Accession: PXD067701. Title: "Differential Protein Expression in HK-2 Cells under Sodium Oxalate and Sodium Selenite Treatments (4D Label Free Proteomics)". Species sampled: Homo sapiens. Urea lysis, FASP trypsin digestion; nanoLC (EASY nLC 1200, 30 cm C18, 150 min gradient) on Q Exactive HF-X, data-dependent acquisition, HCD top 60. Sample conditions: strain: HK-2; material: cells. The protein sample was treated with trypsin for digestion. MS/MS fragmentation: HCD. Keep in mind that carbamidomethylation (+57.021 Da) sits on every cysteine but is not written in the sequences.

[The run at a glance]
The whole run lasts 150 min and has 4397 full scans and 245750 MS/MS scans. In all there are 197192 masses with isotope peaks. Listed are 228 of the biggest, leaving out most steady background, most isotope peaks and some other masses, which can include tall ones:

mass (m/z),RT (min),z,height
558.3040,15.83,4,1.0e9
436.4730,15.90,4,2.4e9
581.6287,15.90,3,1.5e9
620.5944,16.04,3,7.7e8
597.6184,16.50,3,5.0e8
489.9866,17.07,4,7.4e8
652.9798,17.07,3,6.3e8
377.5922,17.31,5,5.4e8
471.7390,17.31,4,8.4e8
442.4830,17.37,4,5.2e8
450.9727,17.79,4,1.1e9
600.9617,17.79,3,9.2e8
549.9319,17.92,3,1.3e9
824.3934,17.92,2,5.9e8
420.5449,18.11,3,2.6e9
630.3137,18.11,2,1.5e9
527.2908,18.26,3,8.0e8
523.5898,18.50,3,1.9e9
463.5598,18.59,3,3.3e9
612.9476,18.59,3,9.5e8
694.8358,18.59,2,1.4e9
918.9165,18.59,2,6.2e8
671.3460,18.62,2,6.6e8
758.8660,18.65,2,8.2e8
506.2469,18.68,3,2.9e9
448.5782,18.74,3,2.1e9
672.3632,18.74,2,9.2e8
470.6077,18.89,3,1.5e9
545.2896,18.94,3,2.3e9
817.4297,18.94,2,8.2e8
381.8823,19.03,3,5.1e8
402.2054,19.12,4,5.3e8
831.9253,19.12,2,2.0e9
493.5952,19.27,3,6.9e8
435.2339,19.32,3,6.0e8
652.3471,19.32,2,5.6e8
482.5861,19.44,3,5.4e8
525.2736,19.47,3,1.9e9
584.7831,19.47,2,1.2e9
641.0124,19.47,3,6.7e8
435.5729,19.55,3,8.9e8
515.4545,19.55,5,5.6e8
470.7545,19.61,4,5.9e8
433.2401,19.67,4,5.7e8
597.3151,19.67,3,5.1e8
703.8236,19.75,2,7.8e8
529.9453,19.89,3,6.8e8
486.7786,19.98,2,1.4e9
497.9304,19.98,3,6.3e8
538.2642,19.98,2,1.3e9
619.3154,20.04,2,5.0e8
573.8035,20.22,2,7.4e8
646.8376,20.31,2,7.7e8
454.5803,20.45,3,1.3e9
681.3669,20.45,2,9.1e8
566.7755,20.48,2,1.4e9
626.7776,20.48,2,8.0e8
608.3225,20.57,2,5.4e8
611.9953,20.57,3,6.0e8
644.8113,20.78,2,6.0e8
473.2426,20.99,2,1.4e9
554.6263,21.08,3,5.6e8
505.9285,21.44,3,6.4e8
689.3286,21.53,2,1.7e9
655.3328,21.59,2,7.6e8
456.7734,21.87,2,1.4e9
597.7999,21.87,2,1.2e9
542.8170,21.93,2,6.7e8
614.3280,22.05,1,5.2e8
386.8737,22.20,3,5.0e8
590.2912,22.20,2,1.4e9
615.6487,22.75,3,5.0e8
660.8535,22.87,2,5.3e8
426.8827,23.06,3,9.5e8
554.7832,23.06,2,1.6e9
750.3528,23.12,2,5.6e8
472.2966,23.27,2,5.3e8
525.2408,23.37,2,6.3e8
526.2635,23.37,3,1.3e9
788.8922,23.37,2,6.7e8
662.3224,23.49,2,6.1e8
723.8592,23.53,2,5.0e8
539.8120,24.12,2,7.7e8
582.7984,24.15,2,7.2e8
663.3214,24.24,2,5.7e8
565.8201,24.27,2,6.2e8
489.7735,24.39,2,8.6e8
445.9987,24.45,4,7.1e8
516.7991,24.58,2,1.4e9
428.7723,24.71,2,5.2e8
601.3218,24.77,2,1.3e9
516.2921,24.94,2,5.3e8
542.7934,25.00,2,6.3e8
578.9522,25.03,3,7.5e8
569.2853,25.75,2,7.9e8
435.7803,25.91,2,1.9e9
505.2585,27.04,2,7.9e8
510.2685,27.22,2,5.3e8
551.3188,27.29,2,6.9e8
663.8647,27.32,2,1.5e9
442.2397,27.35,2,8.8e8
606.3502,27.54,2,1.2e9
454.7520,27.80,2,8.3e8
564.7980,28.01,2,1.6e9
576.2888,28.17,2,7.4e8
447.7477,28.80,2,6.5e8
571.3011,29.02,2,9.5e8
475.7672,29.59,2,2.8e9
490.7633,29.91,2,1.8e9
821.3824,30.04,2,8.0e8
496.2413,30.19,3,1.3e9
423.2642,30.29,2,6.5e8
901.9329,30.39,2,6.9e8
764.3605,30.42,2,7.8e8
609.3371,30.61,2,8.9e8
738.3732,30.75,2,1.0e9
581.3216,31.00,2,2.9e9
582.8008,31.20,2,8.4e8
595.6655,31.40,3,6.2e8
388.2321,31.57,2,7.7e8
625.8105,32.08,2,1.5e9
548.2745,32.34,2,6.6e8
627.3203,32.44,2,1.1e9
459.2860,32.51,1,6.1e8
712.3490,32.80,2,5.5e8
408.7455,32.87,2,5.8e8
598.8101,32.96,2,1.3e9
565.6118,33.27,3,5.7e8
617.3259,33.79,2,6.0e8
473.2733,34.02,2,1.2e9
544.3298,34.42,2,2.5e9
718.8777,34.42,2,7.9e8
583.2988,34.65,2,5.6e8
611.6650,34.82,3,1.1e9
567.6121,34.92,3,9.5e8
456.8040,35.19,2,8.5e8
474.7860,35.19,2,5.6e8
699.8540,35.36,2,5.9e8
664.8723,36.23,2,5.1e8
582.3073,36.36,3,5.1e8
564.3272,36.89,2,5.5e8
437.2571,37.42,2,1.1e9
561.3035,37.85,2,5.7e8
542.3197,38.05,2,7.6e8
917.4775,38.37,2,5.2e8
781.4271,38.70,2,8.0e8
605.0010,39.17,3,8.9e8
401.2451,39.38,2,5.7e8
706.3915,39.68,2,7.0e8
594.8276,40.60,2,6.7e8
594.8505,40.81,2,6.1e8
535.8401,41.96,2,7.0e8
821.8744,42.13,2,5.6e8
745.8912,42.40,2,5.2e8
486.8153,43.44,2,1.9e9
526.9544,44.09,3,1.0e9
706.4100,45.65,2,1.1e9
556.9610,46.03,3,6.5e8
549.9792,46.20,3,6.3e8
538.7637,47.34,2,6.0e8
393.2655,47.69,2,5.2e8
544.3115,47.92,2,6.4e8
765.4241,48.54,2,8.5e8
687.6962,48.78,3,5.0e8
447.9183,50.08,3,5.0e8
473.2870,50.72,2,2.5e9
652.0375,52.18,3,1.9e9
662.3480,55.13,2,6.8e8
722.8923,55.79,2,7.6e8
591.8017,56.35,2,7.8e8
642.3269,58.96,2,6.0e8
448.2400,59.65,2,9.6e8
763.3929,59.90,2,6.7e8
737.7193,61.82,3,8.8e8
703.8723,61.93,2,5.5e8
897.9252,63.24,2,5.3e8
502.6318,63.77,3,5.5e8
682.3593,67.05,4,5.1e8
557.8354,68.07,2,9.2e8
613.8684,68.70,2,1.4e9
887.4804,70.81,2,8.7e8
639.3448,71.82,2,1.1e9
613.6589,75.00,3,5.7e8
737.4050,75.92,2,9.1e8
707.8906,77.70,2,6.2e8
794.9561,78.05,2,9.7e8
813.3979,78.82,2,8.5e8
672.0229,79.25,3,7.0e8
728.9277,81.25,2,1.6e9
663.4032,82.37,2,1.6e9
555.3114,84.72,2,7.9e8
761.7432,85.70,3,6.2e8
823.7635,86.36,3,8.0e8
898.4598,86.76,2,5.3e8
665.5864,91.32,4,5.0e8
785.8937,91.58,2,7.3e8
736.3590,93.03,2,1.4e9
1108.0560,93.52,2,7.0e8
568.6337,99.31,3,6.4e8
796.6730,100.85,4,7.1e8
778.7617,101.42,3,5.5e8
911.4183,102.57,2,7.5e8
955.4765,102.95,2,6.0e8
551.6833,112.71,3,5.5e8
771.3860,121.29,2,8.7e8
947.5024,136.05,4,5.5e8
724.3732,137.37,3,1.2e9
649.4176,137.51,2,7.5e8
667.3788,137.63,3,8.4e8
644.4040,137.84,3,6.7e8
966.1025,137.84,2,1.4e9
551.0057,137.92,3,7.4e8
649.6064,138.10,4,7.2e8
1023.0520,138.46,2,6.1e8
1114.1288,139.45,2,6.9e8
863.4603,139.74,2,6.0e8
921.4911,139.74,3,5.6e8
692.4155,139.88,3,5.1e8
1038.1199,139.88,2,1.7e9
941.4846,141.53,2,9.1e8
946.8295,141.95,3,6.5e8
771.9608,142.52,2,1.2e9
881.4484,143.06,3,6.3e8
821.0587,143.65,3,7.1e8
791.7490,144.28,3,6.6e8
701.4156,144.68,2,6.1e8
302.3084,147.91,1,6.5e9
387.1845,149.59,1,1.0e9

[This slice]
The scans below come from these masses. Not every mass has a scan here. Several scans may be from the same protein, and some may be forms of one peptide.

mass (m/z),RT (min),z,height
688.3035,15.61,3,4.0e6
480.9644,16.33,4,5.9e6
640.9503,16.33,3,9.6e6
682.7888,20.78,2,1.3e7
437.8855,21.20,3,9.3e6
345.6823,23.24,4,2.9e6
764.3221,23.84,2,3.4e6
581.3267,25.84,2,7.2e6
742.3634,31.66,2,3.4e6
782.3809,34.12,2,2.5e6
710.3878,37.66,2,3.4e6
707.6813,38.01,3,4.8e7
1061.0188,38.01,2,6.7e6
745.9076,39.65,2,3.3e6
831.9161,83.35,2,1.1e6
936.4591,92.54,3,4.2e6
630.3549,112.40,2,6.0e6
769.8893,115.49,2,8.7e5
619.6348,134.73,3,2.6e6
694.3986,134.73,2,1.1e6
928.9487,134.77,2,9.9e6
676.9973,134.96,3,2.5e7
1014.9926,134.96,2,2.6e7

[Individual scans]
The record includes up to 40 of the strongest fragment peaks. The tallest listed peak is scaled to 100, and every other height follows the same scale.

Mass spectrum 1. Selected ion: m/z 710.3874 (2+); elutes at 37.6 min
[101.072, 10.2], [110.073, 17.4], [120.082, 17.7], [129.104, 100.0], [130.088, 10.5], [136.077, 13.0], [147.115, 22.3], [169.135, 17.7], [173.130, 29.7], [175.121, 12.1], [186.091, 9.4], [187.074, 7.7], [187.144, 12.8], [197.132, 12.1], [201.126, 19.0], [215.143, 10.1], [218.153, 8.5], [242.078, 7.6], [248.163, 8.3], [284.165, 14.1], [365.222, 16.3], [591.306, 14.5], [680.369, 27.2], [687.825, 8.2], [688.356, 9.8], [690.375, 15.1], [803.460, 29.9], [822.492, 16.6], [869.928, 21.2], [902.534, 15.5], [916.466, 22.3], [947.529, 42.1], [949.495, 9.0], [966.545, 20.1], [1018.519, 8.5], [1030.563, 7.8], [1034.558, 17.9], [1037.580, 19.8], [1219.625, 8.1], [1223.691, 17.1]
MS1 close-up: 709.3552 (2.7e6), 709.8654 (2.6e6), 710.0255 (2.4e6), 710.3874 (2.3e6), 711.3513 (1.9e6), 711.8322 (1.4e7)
Peaks accounted for:
147.12	y1
680.37	y6
947.53	y9
1034.56	y10
1219.63	y12
201.13	b2
129.10	y1-H2O
130.09	y1-NH3
173.13	a2
365.22	int. PGLP
101.07	immonium Q
120.08	immonium F
Peptide: SIGQSPGLPSTTFK (fairly confident)
Source protein: Regulation of nuclear pre-mRNA domain-containing protein 2 (RPRD2, Q5VT52)

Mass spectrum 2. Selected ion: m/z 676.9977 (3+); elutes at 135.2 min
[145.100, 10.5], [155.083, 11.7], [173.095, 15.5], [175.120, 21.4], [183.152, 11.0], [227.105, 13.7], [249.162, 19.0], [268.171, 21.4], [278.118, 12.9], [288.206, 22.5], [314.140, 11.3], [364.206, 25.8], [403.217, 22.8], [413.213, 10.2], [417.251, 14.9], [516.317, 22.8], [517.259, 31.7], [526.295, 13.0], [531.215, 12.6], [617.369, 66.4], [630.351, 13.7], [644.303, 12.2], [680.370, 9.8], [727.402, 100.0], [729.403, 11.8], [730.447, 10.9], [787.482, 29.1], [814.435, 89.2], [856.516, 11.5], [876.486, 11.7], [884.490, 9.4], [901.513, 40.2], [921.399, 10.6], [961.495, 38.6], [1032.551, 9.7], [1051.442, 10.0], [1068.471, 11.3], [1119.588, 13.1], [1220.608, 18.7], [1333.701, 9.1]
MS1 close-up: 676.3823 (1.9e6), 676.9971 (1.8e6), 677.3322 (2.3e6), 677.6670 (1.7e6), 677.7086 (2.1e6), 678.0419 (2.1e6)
Peaks accounted for:
175.12	y1
403.22	y3
517.26	y4
630.35	y5
727.40	y6
364.21	y6^2
814.44	y7
961.50	y8
173.10	b2
531.22	b5
644.30	b6
921.40	b8
1068.47	b9
155.08	b2-H2O
1051.44	b9-NH3
145.10	a2
278.12	int. YN
Peptide: ATENDIYNFFSPLNPMR (confident)
Source protein: Heterogeneous nuclear ribonucleoprotein H2 (HNRNPH2, P55795)

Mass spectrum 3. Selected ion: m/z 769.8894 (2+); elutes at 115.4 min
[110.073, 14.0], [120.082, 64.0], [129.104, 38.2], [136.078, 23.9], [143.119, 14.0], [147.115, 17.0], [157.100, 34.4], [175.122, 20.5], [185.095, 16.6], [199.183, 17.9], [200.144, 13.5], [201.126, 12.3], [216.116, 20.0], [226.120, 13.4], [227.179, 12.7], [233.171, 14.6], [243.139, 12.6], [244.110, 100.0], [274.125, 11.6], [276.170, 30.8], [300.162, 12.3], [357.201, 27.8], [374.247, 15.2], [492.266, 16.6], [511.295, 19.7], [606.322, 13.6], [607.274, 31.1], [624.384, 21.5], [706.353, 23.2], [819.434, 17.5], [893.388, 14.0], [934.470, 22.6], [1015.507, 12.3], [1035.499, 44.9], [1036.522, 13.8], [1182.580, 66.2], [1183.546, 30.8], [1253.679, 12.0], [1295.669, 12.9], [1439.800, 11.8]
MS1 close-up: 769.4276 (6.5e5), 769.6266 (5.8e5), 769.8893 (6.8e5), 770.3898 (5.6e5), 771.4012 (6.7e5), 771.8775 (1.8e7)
Peaks accounted for:
175.12	y1
276.17	y2
607.27	y5
706.35	y6
819.43	y7
934.47	y8
1035.50	y9
1182.58	y10
1295.67	y11
244.11	b2
357.20	b3
216.12	a2
120.08	immonium F
Peptide: GWIFTDLVSEDTR (confident)
Source protein: Nuclear protein localization protein 4 homolog (NPLOC4, Q8TAT6)

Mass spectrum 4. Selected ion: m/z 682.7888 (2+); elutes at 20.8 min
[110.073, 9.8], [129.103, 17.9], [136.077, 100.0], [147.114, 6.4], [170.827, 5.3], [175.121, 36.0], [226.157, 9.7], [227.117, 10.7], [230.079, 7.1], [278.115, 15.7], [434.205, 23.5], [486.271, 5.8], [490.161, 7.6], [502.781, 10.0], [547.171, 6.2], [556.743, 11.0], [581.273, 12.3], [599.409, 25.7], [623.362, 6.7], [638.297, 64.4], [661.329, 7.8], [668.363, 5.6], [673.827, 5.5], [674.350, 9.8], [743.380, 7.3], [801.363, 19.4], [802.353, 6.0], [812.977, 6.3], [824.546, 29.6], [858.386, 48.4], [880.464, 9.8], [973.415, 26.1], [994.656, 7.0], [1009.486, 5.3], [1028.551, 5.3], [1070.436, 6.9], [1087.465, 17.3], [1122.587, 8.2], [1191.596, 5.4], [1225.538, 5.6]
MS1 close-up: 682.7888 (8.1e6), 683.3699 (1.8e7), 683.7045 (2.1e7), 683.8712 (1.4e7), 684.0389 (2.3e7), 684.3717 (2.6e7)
Peaks accounted for:
175.12	y1
434.21	y4
581.27	y5
638.30	y6
801.36	y7
858.39	y8
973.42	y9
1087.47	y10
278.12	b3
1070.44	y10-NH3
490.16	b5-NH3
230.08	int. ND
136.08	immonium Y
Peptide: GGYNDGYGFGSDR (confident)
Source protein: Heterogeneous nuclear ribonucleoprotein H2 (HNRNPH2, P55795)

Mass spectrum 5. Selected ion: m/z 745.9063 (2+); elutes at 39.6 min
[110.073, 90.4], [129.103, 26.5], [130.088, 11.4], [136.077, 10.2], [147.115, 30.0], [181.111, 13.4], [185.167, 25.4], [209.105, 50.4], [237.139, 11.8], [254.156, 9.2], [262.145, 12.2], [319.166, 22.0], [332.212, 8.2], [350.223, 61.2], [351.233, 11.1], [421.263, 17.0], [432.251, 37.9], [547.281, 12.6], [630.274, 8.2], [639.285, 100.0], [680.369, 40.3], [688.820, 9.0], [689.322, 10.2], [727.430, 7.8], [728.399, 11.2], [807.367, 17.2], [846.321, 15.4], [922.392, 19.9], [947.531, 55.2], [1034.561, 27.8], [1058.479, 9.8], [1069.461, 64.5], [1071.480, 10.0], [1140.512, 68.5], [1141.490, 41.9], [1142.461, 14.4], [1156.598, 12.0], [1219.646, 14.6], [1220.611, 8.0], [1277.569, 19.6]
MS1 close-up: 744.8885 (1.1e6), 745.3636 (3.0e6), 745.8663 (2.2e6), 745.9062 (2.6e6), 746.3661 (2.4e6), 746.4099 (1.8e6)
Relative to scan 1, the neutral mass is about 71.04 Da heavier. Shared peaks include that scan's y1, y6, y9, y10 and y12.
Peaks accounted for:
147.12	y1
680.37	y6
947.53	y9
1034.56	y10
1219.65	y12
129.10	y1-H2O
130.09	y1-NH3
254.16	b3-H2O
Peptide: ASIGQSPGLPSTTFK (fairly confident)
Source protein: Regulation of nuclear pre-mRNA domain-containing protein 2 (RPRD2, Q5VT52)
Probably co-isolated: IVHAFDMEDLGDK (2+, m/z 745.36): y2 262.15, y3 319.17, b3 350.22, b4 421.26, y4 432.25, y5 547.28, y7 807.37, y8 922.39, b9 1058.48, y9 1069.46, y11 1277.57

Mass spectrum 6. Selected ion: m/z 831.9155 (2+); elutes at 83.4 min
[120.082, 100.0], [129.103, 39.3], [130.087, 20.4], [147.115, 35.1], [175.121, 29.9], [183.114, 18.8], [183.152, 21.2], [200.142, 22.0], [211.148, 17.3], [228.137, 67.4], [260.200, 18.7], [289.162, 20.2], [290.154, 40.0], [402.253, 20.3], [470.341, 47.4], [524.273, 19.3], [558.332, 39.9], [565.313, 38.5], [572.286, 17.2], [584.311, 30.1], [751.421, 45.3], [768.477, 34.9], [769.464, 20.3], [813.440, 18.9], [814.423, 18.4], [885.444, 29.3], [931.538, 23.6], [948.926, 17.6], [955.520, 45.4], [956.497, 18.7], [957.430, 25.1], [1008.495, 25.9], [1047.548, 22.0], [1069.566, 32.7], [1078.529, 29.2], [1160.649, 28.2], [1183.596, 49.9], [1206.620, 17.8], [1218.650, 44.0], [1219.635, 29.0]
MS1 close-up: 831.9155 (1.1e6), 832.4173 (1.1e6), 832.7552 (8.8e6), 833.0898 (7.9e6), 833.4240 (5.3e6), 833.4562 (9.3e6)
Peaks accounted for:
175.12	y1
289.16	y2
402.25	y3
565.31	y4
751.42	y6
955.52	y8
1069.57	y9
1183.60	y10
120.08	immonium F
Peptide: FGFQNNGFSVYINR (fairly confident)
Source protein: Nuclear protein localization protein 4 homolog (NPLOC4, Q8TAT6)

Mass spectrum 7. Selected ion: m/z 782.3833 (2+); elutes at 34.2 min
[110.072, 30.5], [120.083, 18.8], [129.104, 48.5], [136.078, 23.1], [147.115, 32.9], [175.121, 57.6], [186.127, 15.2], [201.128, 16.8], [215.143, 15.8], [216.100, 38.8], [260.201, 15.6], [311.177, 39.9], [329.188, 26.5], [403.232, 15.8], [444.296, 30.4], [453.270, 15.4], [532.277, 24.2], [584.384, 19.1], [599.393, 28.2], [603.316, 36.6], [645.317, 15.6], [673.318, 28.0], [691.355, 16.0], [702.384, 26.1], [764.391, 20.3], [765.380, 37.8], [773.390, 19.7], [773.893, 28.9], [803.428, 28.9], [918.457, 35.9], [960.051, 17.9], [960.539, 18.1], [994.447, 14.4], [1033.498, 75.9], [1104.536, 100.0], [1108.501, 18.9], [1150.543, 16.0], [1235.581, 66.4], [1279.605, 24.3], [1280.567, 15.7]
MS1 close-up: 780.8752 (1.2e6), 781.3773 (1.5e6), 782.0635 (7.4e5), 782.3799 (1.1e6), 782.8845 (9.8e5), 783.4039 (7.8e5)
Peaks accounted for:
175.12	y1
403.23	y3
532.28	y4
603.32	y5
702.38	y6
803.43	y7
918.46	y8
1033.50	y9
1104.54	y10
1235.58	y11
201.13	b2
329.19	b3
673.32	y12-H2O^2
311.18	b3-H2O
216.10	int. SQ
Peptide: ISQMADDTVAELDR (confident)
Source protein: Ribosome-recycling factor, mitochondrial (MRRF, Q96E11)

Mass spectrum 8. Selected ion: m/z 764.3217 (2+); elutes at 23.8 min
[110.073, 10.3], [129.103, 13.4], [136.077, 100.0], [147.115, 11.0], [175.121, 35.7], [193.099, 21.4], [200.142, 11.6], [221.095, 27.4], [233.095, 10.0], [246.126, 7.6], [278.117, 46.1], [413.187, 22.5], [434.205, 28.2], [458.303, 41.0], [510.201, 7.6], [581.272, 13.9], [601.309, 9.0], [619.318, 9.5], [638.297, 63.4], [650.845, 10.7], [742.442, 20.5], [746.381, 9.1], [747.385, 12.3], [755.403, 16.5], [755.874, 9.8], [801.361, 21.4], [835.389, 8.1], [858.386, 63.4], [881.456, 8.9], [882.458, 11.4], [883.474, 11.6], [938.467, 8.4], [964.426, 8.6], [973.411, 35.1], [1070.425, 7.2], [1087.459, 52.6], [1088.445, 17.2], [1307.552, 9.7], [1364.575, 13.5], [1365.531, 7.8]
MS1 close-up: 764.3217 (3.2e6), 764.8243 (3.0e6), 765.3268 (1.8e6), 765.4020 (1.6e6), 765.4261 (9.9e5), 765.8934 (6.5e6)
Against scan 4, this peptide measures about 163.07 Da heavier. The peaks in common include that scan's y1, y4, y5, y6, y7, y8, y9 and y10.
Peaks accounted for:
175.12	y1
434.21	y4
581.27	y5
638.30	y6
801.36	y7
858.39	y8
973.41	y9
1087.46	y10
1307.55	y12
1364.58	y13
221.10	b2
278.12	b3
1070.43	y10-NH3
193.10	a2
136.08	immonium Y
Peptide: YGGYNDGYGFGSDR (confident)
Source protein: Heterogeneous nuclear ribonucleoprotein H2 (HNRNPH2, P55795)

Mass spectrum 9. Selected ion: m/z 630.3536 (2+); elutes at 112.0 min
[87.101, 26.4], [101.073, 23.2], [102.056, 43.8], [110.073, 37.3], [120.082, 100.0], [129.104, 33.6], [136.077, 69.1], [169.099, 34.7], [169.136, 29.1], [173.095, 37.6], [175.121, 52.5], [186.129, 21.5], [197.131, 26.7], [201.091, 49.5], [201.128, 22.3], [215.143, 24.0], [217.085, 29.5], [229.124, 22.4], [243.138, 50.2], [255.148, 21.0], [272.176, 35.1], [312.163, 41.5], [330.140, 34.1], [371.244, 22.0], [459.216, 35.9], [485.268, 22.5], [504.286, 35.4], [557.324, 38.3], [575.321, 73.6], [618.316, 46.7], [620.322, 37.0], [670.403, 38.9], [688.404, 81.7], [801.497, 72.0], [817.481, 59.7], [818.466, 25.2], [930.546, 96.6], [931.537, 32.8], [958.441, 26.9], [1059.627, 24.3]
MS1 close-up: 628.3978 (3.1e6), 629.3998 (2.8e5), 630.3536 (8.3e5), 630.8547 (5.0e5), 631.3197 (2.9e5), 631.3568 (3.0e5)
Peaks accounted for:
175.12	y1
272.18	y2
371.24	y3
557.32	y4
670.40	y5
817.48	y6
930.55	y7
1059.63	y8
201.09	b2
255.15	y2-NH3
173.10	a2
102.06	immonium E
120.08	immonium F
Peptide: AEELFLWVPR (confident)
Source protein: Actin-histidine N-methyltransferase (SETD3, Q86TU7)

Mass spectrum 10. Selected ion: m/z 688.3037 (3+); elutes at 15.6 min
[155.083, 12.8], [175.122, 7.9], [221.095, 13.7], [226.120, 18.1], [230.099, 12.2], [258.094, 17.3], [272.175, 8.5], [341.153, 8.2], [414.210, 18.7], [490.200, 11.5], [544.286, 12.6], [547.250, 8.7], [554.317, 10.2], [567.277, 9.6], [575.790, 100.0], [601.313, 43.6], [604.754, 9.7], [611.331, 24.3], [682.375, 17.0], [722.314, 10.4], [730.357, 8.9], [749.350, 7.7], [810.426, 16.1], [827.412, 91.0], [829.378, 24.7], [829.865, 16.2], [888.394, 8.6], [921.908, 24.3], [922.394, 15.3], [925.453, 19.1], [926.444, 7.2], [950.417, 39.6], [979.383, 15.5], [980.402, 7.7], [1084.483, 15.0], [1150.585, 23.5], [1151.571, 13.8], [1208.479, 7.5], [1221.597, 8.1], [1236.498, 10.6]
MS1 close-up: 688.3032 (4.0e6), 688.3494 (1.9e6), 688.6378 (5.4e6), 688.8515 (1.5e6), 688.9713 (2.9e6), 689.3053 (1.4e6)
Peaks accounted for:
175.12	y1
544.29	y5
601.31	y6
730.36	y7
827.41	y8
414.21	y8^2
1084.48	y10
749.35	y13^2
829.38	y14^2
921.91	y16^2
950.42	y17^2
221.10	b2
722.31	b6
979.38	b8
490.20	b8^2
1236.50	b10
155.08	int. GP
230.10	int. PC-CO
258.09	int. PC
341.15	int. EGPG
Peptide: YGGQCRPCPCPEGPGSQR (confident)
Source protein: Laminin subunit beta-2 (LAMB2, P55268)

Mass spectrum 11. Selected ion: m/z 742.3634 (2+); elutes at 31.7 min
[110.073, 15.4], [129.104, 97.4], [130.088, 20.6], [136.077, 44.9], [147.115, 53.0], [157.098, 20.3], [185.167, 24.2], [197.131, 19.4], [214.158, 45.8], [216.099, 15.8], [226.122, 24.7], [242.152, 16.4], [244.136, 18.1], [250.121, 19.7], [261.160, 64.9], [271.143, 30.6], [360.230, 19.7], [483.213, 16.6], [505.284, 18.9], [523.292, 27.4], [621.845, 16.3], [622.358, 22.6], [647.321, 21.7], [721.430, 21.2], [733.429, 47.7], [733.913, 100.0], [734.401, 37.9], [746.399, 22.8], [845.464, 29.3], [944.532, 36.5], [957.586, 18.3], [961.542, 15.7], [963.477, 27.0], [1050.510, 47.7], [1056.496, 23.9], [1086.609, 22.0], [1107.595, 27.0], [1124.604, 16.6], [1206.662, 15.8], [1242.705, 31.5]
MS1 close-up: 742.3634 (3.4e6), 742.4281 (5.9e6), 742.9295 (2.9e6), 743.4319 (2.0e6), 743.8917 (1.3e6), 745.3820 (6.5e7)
Peaks accounted for:
147.12	y1
505.28	y4
963.48	y8
1050.51	y9
157.10	b2
271.14	b3
130.09	y1-NH3
129.10	a2
136.08	immonium Y
Peptide: GVNYSGCQITWAK (confident)
Source protein: Signal transducer and activator of transcription 3 (STAT3, P40763)

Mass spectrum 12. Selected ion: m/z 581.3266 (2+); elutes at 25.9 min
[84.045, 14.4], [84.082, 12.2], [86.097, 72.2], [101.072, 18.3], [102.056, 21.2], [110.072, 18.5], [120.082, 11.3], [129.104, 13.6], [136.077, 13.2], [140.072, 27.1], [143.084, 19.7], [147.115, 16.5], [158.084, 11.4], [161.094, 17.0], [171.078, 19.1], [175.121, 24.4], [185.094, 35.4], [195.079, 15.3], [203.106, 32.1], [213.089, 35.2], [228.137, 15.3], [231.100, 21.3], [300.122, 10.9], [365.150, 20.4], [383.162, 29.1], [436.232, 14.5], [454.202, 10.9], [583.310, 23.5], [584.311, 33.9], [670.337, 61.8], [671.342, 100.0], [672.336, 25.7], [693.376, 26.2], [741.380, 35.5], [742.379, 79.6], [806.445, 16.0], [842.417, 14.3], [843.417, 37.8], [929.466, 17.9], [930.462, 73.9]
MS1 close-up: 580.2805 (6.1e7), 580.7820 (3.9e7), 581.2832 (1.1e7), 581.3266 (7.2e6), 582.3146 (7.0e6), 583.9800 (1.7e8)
Peaks accounted for:
147.12	y1
806.45	y7
228.14	b2
129.10	y1-H2O
84.05	immonium Q-NH3
84.08	immonium K-NH3
86.10	immonium L/I
101.07	immonium Q
Peptide: LNQISQISMK (doubtful)
Source protein: Ribosome-recycling factor, mitochondrial (MRRF, Q96E11), if the peptide is right

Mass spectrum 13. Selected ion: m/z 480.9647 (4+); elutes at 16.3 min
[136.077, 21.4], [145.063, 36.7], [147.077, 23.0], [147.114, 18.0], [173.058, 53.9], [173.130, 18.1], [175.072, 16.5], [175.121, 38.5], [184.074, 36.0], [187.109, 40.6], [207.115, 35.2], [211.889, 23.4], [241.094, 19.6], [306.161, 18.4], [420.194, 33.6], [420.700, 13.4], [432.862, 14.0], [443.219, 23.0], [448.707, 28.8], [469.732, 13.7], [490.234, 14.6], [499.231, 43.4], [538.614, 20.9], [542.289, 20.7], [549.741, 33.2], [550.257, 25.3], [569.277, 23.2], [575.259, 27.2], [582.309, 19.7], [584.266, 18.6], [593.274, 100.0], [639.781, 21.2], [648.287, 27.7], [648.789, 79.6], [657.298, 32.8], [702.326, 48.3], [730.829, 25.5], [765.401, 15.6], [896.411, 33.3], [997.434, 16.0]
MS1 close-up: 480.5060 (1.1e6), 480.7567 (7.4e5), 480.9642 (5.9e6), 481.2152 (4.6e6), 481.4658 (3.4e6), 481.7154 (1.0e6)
Peaks accounted for:
175.12	y1
306.16	y2
443.22	y3
542.29	y4
702.33	y5
420.19	y6^2
896.41	y7
448.71	y7^2
997.43	y8
499.23	y8^2
549.74	y9^2
593.27	y10^2
657.30	y11^2
730.83	y12^2
173.06	b2
584.27	y10-H2O^2
648.29	y11-H2O^2
648.79	y11-NH3^2
145.06	a2
147.08	int. SS-CO
175.07	int. SS
Peptide: GDGGSSFQSTTGHCVHMR (confident)
Source protein: Heterogeneous nuclear ribonucleoprotein H2 (HNRNPH2, P55795)

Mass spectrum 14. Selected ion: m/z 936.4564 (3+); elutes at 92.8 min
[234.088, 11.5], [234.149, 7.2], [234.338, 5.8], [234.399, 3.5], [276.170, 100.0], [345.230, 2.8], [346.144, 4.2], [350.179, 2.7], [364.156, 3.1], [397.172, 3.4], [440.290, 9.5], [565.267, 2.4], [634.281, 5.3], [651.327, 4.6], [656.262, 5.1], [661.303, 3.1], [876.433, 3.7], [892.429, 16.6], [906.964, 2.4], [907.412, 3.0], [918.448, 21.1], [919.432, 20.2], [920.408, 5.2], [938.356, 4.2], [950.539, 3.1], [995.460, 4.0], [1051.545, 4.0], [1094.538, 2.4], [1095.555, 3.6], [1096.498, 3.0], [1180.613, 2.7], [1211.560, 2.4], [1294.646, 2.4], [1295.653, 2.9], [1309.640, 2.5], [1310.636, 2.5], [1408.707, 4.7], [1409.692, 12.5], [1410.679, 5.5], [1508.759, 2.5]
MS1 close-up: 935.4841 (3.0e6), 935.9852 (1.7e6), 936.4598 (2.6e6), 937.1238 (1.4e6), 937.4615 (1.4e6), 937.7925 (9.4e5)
Peaks accounted for:
440.29	y4
397.17	b3
656.26	b5
995.46	b8
Peptide: CVHCVPLEPFDEDYLNHLEPPVK (tentative)
Source protein: Nuclear protein localization protein 4 homolog (NPLOC4, Q8TAT6), if the peptide is right

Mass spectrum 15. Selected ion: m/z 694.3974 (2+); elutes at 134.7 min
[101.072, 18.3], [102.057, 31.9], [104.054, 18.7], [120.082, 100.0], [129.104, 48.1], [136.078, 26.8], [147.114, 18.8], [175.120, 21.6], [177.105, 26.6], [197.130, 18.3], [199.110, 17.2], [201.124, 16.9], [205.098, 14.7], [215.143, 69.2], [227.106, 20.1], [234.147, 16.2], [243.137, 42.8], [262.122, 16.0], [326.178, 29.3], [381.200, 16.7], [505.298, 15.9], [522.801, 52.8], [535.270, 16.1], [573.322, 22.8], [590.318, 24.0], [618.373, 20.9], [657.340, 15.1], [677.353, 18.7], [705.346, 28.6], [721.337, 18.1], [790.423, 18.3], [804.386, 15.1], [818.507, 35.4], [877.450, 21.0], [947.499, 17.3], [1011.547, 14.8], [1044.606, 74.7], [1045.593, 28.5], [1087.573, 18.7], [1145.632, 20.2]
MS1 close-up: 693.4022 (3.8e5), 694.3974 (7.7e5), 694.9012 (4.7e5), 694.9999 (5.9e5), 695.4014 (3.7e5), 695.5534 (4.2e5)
Peaks accounted for:
147.11	y1
234.15	y2
505.30	y5
618.37	y6
818.51	y8
1044.61	y10
522.80	y10^2
1145.63	y11
573.32	y11^2
243.14	b2
129.10	y1-H2O
102.06	a1
215.14	a2
Peptide: EITPESILSALSK (confident)
Source protein: Regulation of nuclear pre-mRNA domain-containing protein 2 (RPRD2, Q5VT52)

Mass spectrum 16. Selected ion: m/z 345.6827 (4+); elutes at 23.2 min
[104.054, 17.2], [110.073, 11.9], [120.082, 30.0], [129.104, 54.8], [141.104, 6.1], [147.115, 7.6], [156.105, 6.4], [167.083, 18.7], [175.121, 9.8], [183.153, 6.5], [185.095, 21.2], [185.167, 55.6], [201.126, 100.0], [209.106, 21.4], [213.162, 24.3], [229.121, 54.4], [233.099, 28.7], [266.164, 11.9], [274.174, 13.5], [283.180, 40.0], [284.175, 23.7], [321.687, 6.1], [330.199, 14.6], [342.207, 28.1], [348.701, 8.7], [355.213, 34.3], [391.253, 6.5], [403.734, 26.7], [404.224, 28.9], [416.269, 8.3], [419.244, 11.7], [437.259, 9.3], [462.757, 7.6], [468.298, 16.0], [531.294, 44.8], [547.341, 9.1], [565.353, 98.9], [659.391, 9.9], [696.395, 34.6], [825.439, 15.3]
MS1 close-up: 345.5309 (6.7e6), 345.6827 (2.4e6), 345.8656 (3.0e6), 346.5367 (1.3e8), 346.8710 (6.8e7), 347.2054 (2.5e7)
Peaks accounted for: nothing assigned
Peptide: unknown

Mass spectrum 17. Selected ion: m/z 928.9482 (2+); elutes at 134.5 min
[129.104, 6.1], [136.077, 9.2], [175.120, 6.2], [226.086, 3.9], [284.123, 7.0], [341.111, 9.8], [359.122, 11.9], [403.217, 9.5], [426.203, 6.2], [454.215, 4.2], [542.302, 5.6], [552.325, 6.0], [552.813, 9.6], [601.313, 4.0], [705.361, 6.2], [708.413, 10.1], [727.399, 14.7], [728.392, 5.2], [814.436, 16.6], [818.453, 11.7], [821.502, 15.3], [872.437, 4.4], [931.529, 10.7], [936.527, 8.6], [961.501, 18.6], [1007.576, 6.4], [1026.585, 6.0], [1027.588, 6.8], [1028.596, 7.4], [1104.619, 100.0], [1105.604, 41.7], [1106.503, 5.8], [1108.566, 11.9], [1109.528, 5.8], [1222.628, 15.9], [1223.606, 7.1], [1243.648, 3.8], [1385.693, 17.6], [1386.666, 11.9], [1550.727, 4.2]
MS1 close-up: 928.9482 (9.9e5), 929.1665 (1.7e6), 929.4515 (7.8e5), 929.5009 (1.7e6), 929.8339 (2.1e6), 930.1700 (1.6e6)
Compared with scan 2, the neutral mass is about 172.09 Da lighter. The peaks in common include scan 2's y1, y3, y6, y7 and y8. Shifted by that mass: scan 2's b5 to 359.12 (b3 here).
Peaks accounted for:
175.12	y1
403.22	y3
727.40	y6
814.44	y7
961.50	y8
1108.57	y9
1222.63	y10
1385.69	y11
359.12	b3
226.09	b2-H2O
341.11	b3-H2O
136.08	immonium Y
Peptide: ENDIYNFFSPLNPMR (confident)
Source protein: Heterogeneous nuclear ribonucleoprotein H2 (HNRNPH2, P55795)

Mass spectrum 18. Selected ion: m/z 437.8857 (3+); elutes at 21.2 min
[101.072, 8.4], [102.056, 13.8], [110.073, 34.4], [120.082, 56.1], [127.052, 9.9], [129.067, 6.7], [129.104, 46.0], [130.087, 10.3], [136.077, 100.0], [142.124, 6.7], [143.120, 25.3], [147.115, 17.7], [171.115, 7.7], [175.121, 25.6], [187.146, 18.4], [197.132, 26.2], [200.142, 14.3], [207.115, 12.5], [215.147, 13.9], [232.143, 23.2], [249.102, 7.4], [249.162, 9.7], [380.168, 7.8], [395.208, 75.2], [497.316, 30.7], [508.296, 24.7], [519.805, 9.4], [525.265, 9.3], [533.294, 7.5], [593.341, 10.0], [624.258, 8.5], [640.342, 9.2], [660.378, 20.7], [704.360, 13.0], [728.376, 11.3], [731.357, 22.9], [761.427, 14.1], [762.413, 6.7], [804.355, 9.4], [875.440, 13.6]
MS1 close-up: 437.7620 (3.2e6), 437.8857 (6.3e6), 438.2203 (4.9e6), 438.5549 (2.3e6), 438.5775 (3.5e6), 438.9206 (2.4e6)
Peaks accounted for:
175.12	y1
232.14	y2
395.21	y3
508.30	y4
728.38	y6
875.44	y7
804.36	b7
624.26	b6-NH3
101.07	immonium Q
110.07	immonium H
120.08	immonium F
136.08	immonium Y
Peptide: GNQHFGYLYGR (confident)
Source protein: Nuclear protein localization protein 4 homolog (NPLOC4, Q8TAT6)

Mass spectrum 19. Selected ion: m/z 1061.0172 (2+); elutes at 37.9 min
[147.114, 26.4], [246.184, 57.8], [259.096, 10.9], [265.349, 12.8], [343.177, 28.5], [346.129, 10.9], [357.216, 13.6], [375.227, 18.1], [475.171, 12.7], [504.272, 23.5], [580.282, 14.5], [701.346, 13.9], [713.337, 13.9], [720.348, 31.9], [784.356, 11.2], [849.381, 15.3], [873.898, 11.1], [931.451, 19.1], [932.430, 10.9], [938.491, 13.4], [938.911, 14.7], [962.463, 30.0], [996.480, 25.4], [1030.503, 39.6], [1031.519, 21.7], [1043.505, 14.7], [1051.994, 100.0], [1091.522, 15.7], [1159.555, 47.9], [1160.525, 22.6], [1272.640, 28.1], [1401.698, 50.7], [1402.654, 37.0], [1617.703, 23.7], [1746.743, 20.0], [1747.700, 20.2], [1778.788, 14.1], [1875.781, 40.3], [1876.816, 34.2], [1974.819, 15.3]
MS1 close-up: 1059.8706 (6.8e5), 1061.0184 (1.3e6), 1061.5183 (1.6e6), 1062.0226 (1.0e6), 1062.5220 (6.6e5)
Peaks accounted for:
147.11	y1
246.18	y2
375.23	y3
504.27	y4
720.35	y6
849.38	y7
962.46	y8
1091.52	y9
996.48	y18^2
343.18	b3
713.34	b7
784.36	b8
931.45	b9
1030.50	b10
1159.56	b11
580.28	b11^2
1272.64	b12
1401.70	b13
701.35	b13^2
873.90	b16^2
357.22	y3-H2O
1051.99	p-H2O^2
259.10	int. EE
346.13	int. ESE
475.17	int. ESEE
Peptide: EGRPSGEAFVELESEEEVK (confident)
Source protein: Heterogeneous nuclear ribonucleoprotein H2 (HNRNPH2, P55795)

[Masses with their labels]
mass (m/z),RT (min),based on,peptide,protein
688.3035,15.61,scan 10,YGGQCRPCPCPEGPGSQR,LAMB2
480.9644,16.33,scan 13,GDGGSSFQSTTGHCVHMR,HNRNPH2
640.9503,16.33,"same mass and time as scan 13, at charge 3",GDGGSSFQSTTGHCVHMR,HNRNPH2
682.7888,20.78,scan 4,GGYNDGYGFGSDR,HNRNPH2
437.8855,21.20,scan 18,GNQHFGYLYGR,NPLOC4
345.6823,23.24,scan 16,unlabelled,-
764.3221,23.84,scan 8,YGGYNDGYGFGSDR,HNRNPH2
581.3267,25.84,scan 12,LNQISQISMK (only a guess),"MRRF, if the peptide is right"
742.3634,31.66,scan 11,GVNYSGCQITWAK,STAT3
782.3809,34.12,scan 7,ISQMADDTVAELDR,MRRF
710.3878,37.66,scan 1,SIGQSPGLPSTTFK,RPRD2
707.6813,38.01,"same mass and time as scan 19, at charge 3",EGRPSGEAFVELESEEEVK,HNRNPH2
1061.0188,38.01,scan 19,EGRPSGEAFVELESEEEVK,HNRNPH2
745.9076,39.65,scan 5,ASIGQSPGLPSTTFK,RPRD2
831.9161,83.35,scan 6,FGFQNNGFSVYINR,NPLOC4
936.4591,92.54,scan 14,CVHCVPLEPFDEDYLNHLEPPVK (uncertain),"NPLOC4, if the peptide is right"
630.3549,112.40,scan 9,AEELFLWVPR,SETD3
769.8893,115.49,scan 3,GWIFTDLVSEDTR,NPLOC4
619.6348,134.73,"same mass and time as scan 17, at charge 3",ENDIYNFFSPLNPMR,HNRNPH2
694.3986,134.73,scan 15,EITPESILSALSK,RPRD2
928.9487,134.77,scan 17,ENDIYNFFSPLNPMR,HNRNPH2
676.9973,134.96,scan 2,ATENDIYNFFSPLNPMR,HNRNPH2
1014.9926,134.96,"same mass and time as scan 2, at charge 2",ATENDIYNFFSPLNPMR,HNRNPH2

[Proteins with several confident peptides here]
- Scans 1, 5 and 15: 3 peptides of Regulation of nuclear pre-mRNA domain-containing protein 2 (RPRD2, Q5VT52). These scans cover residues 515-527 and 609-623 of its 1461 residues.
- Scans 2, 4, 8, 13, 17 and 19: 6 peptides of Heterogeneous nuclear ribonucleoprotein H2 (HNRNPH2, P55795). These scans cover residues 50-68, 246-259, 277-294 and 300-316 of its 449 residues.
- Scans 3, 6 and 18: 3 peptides of Nuclear protein localization protein 4 homolog (NPLOC4, Q8TAT6). These scans cover residues 37-50, 245-255 and 309-321 of its 608 residues. Scan 14 may belong here too.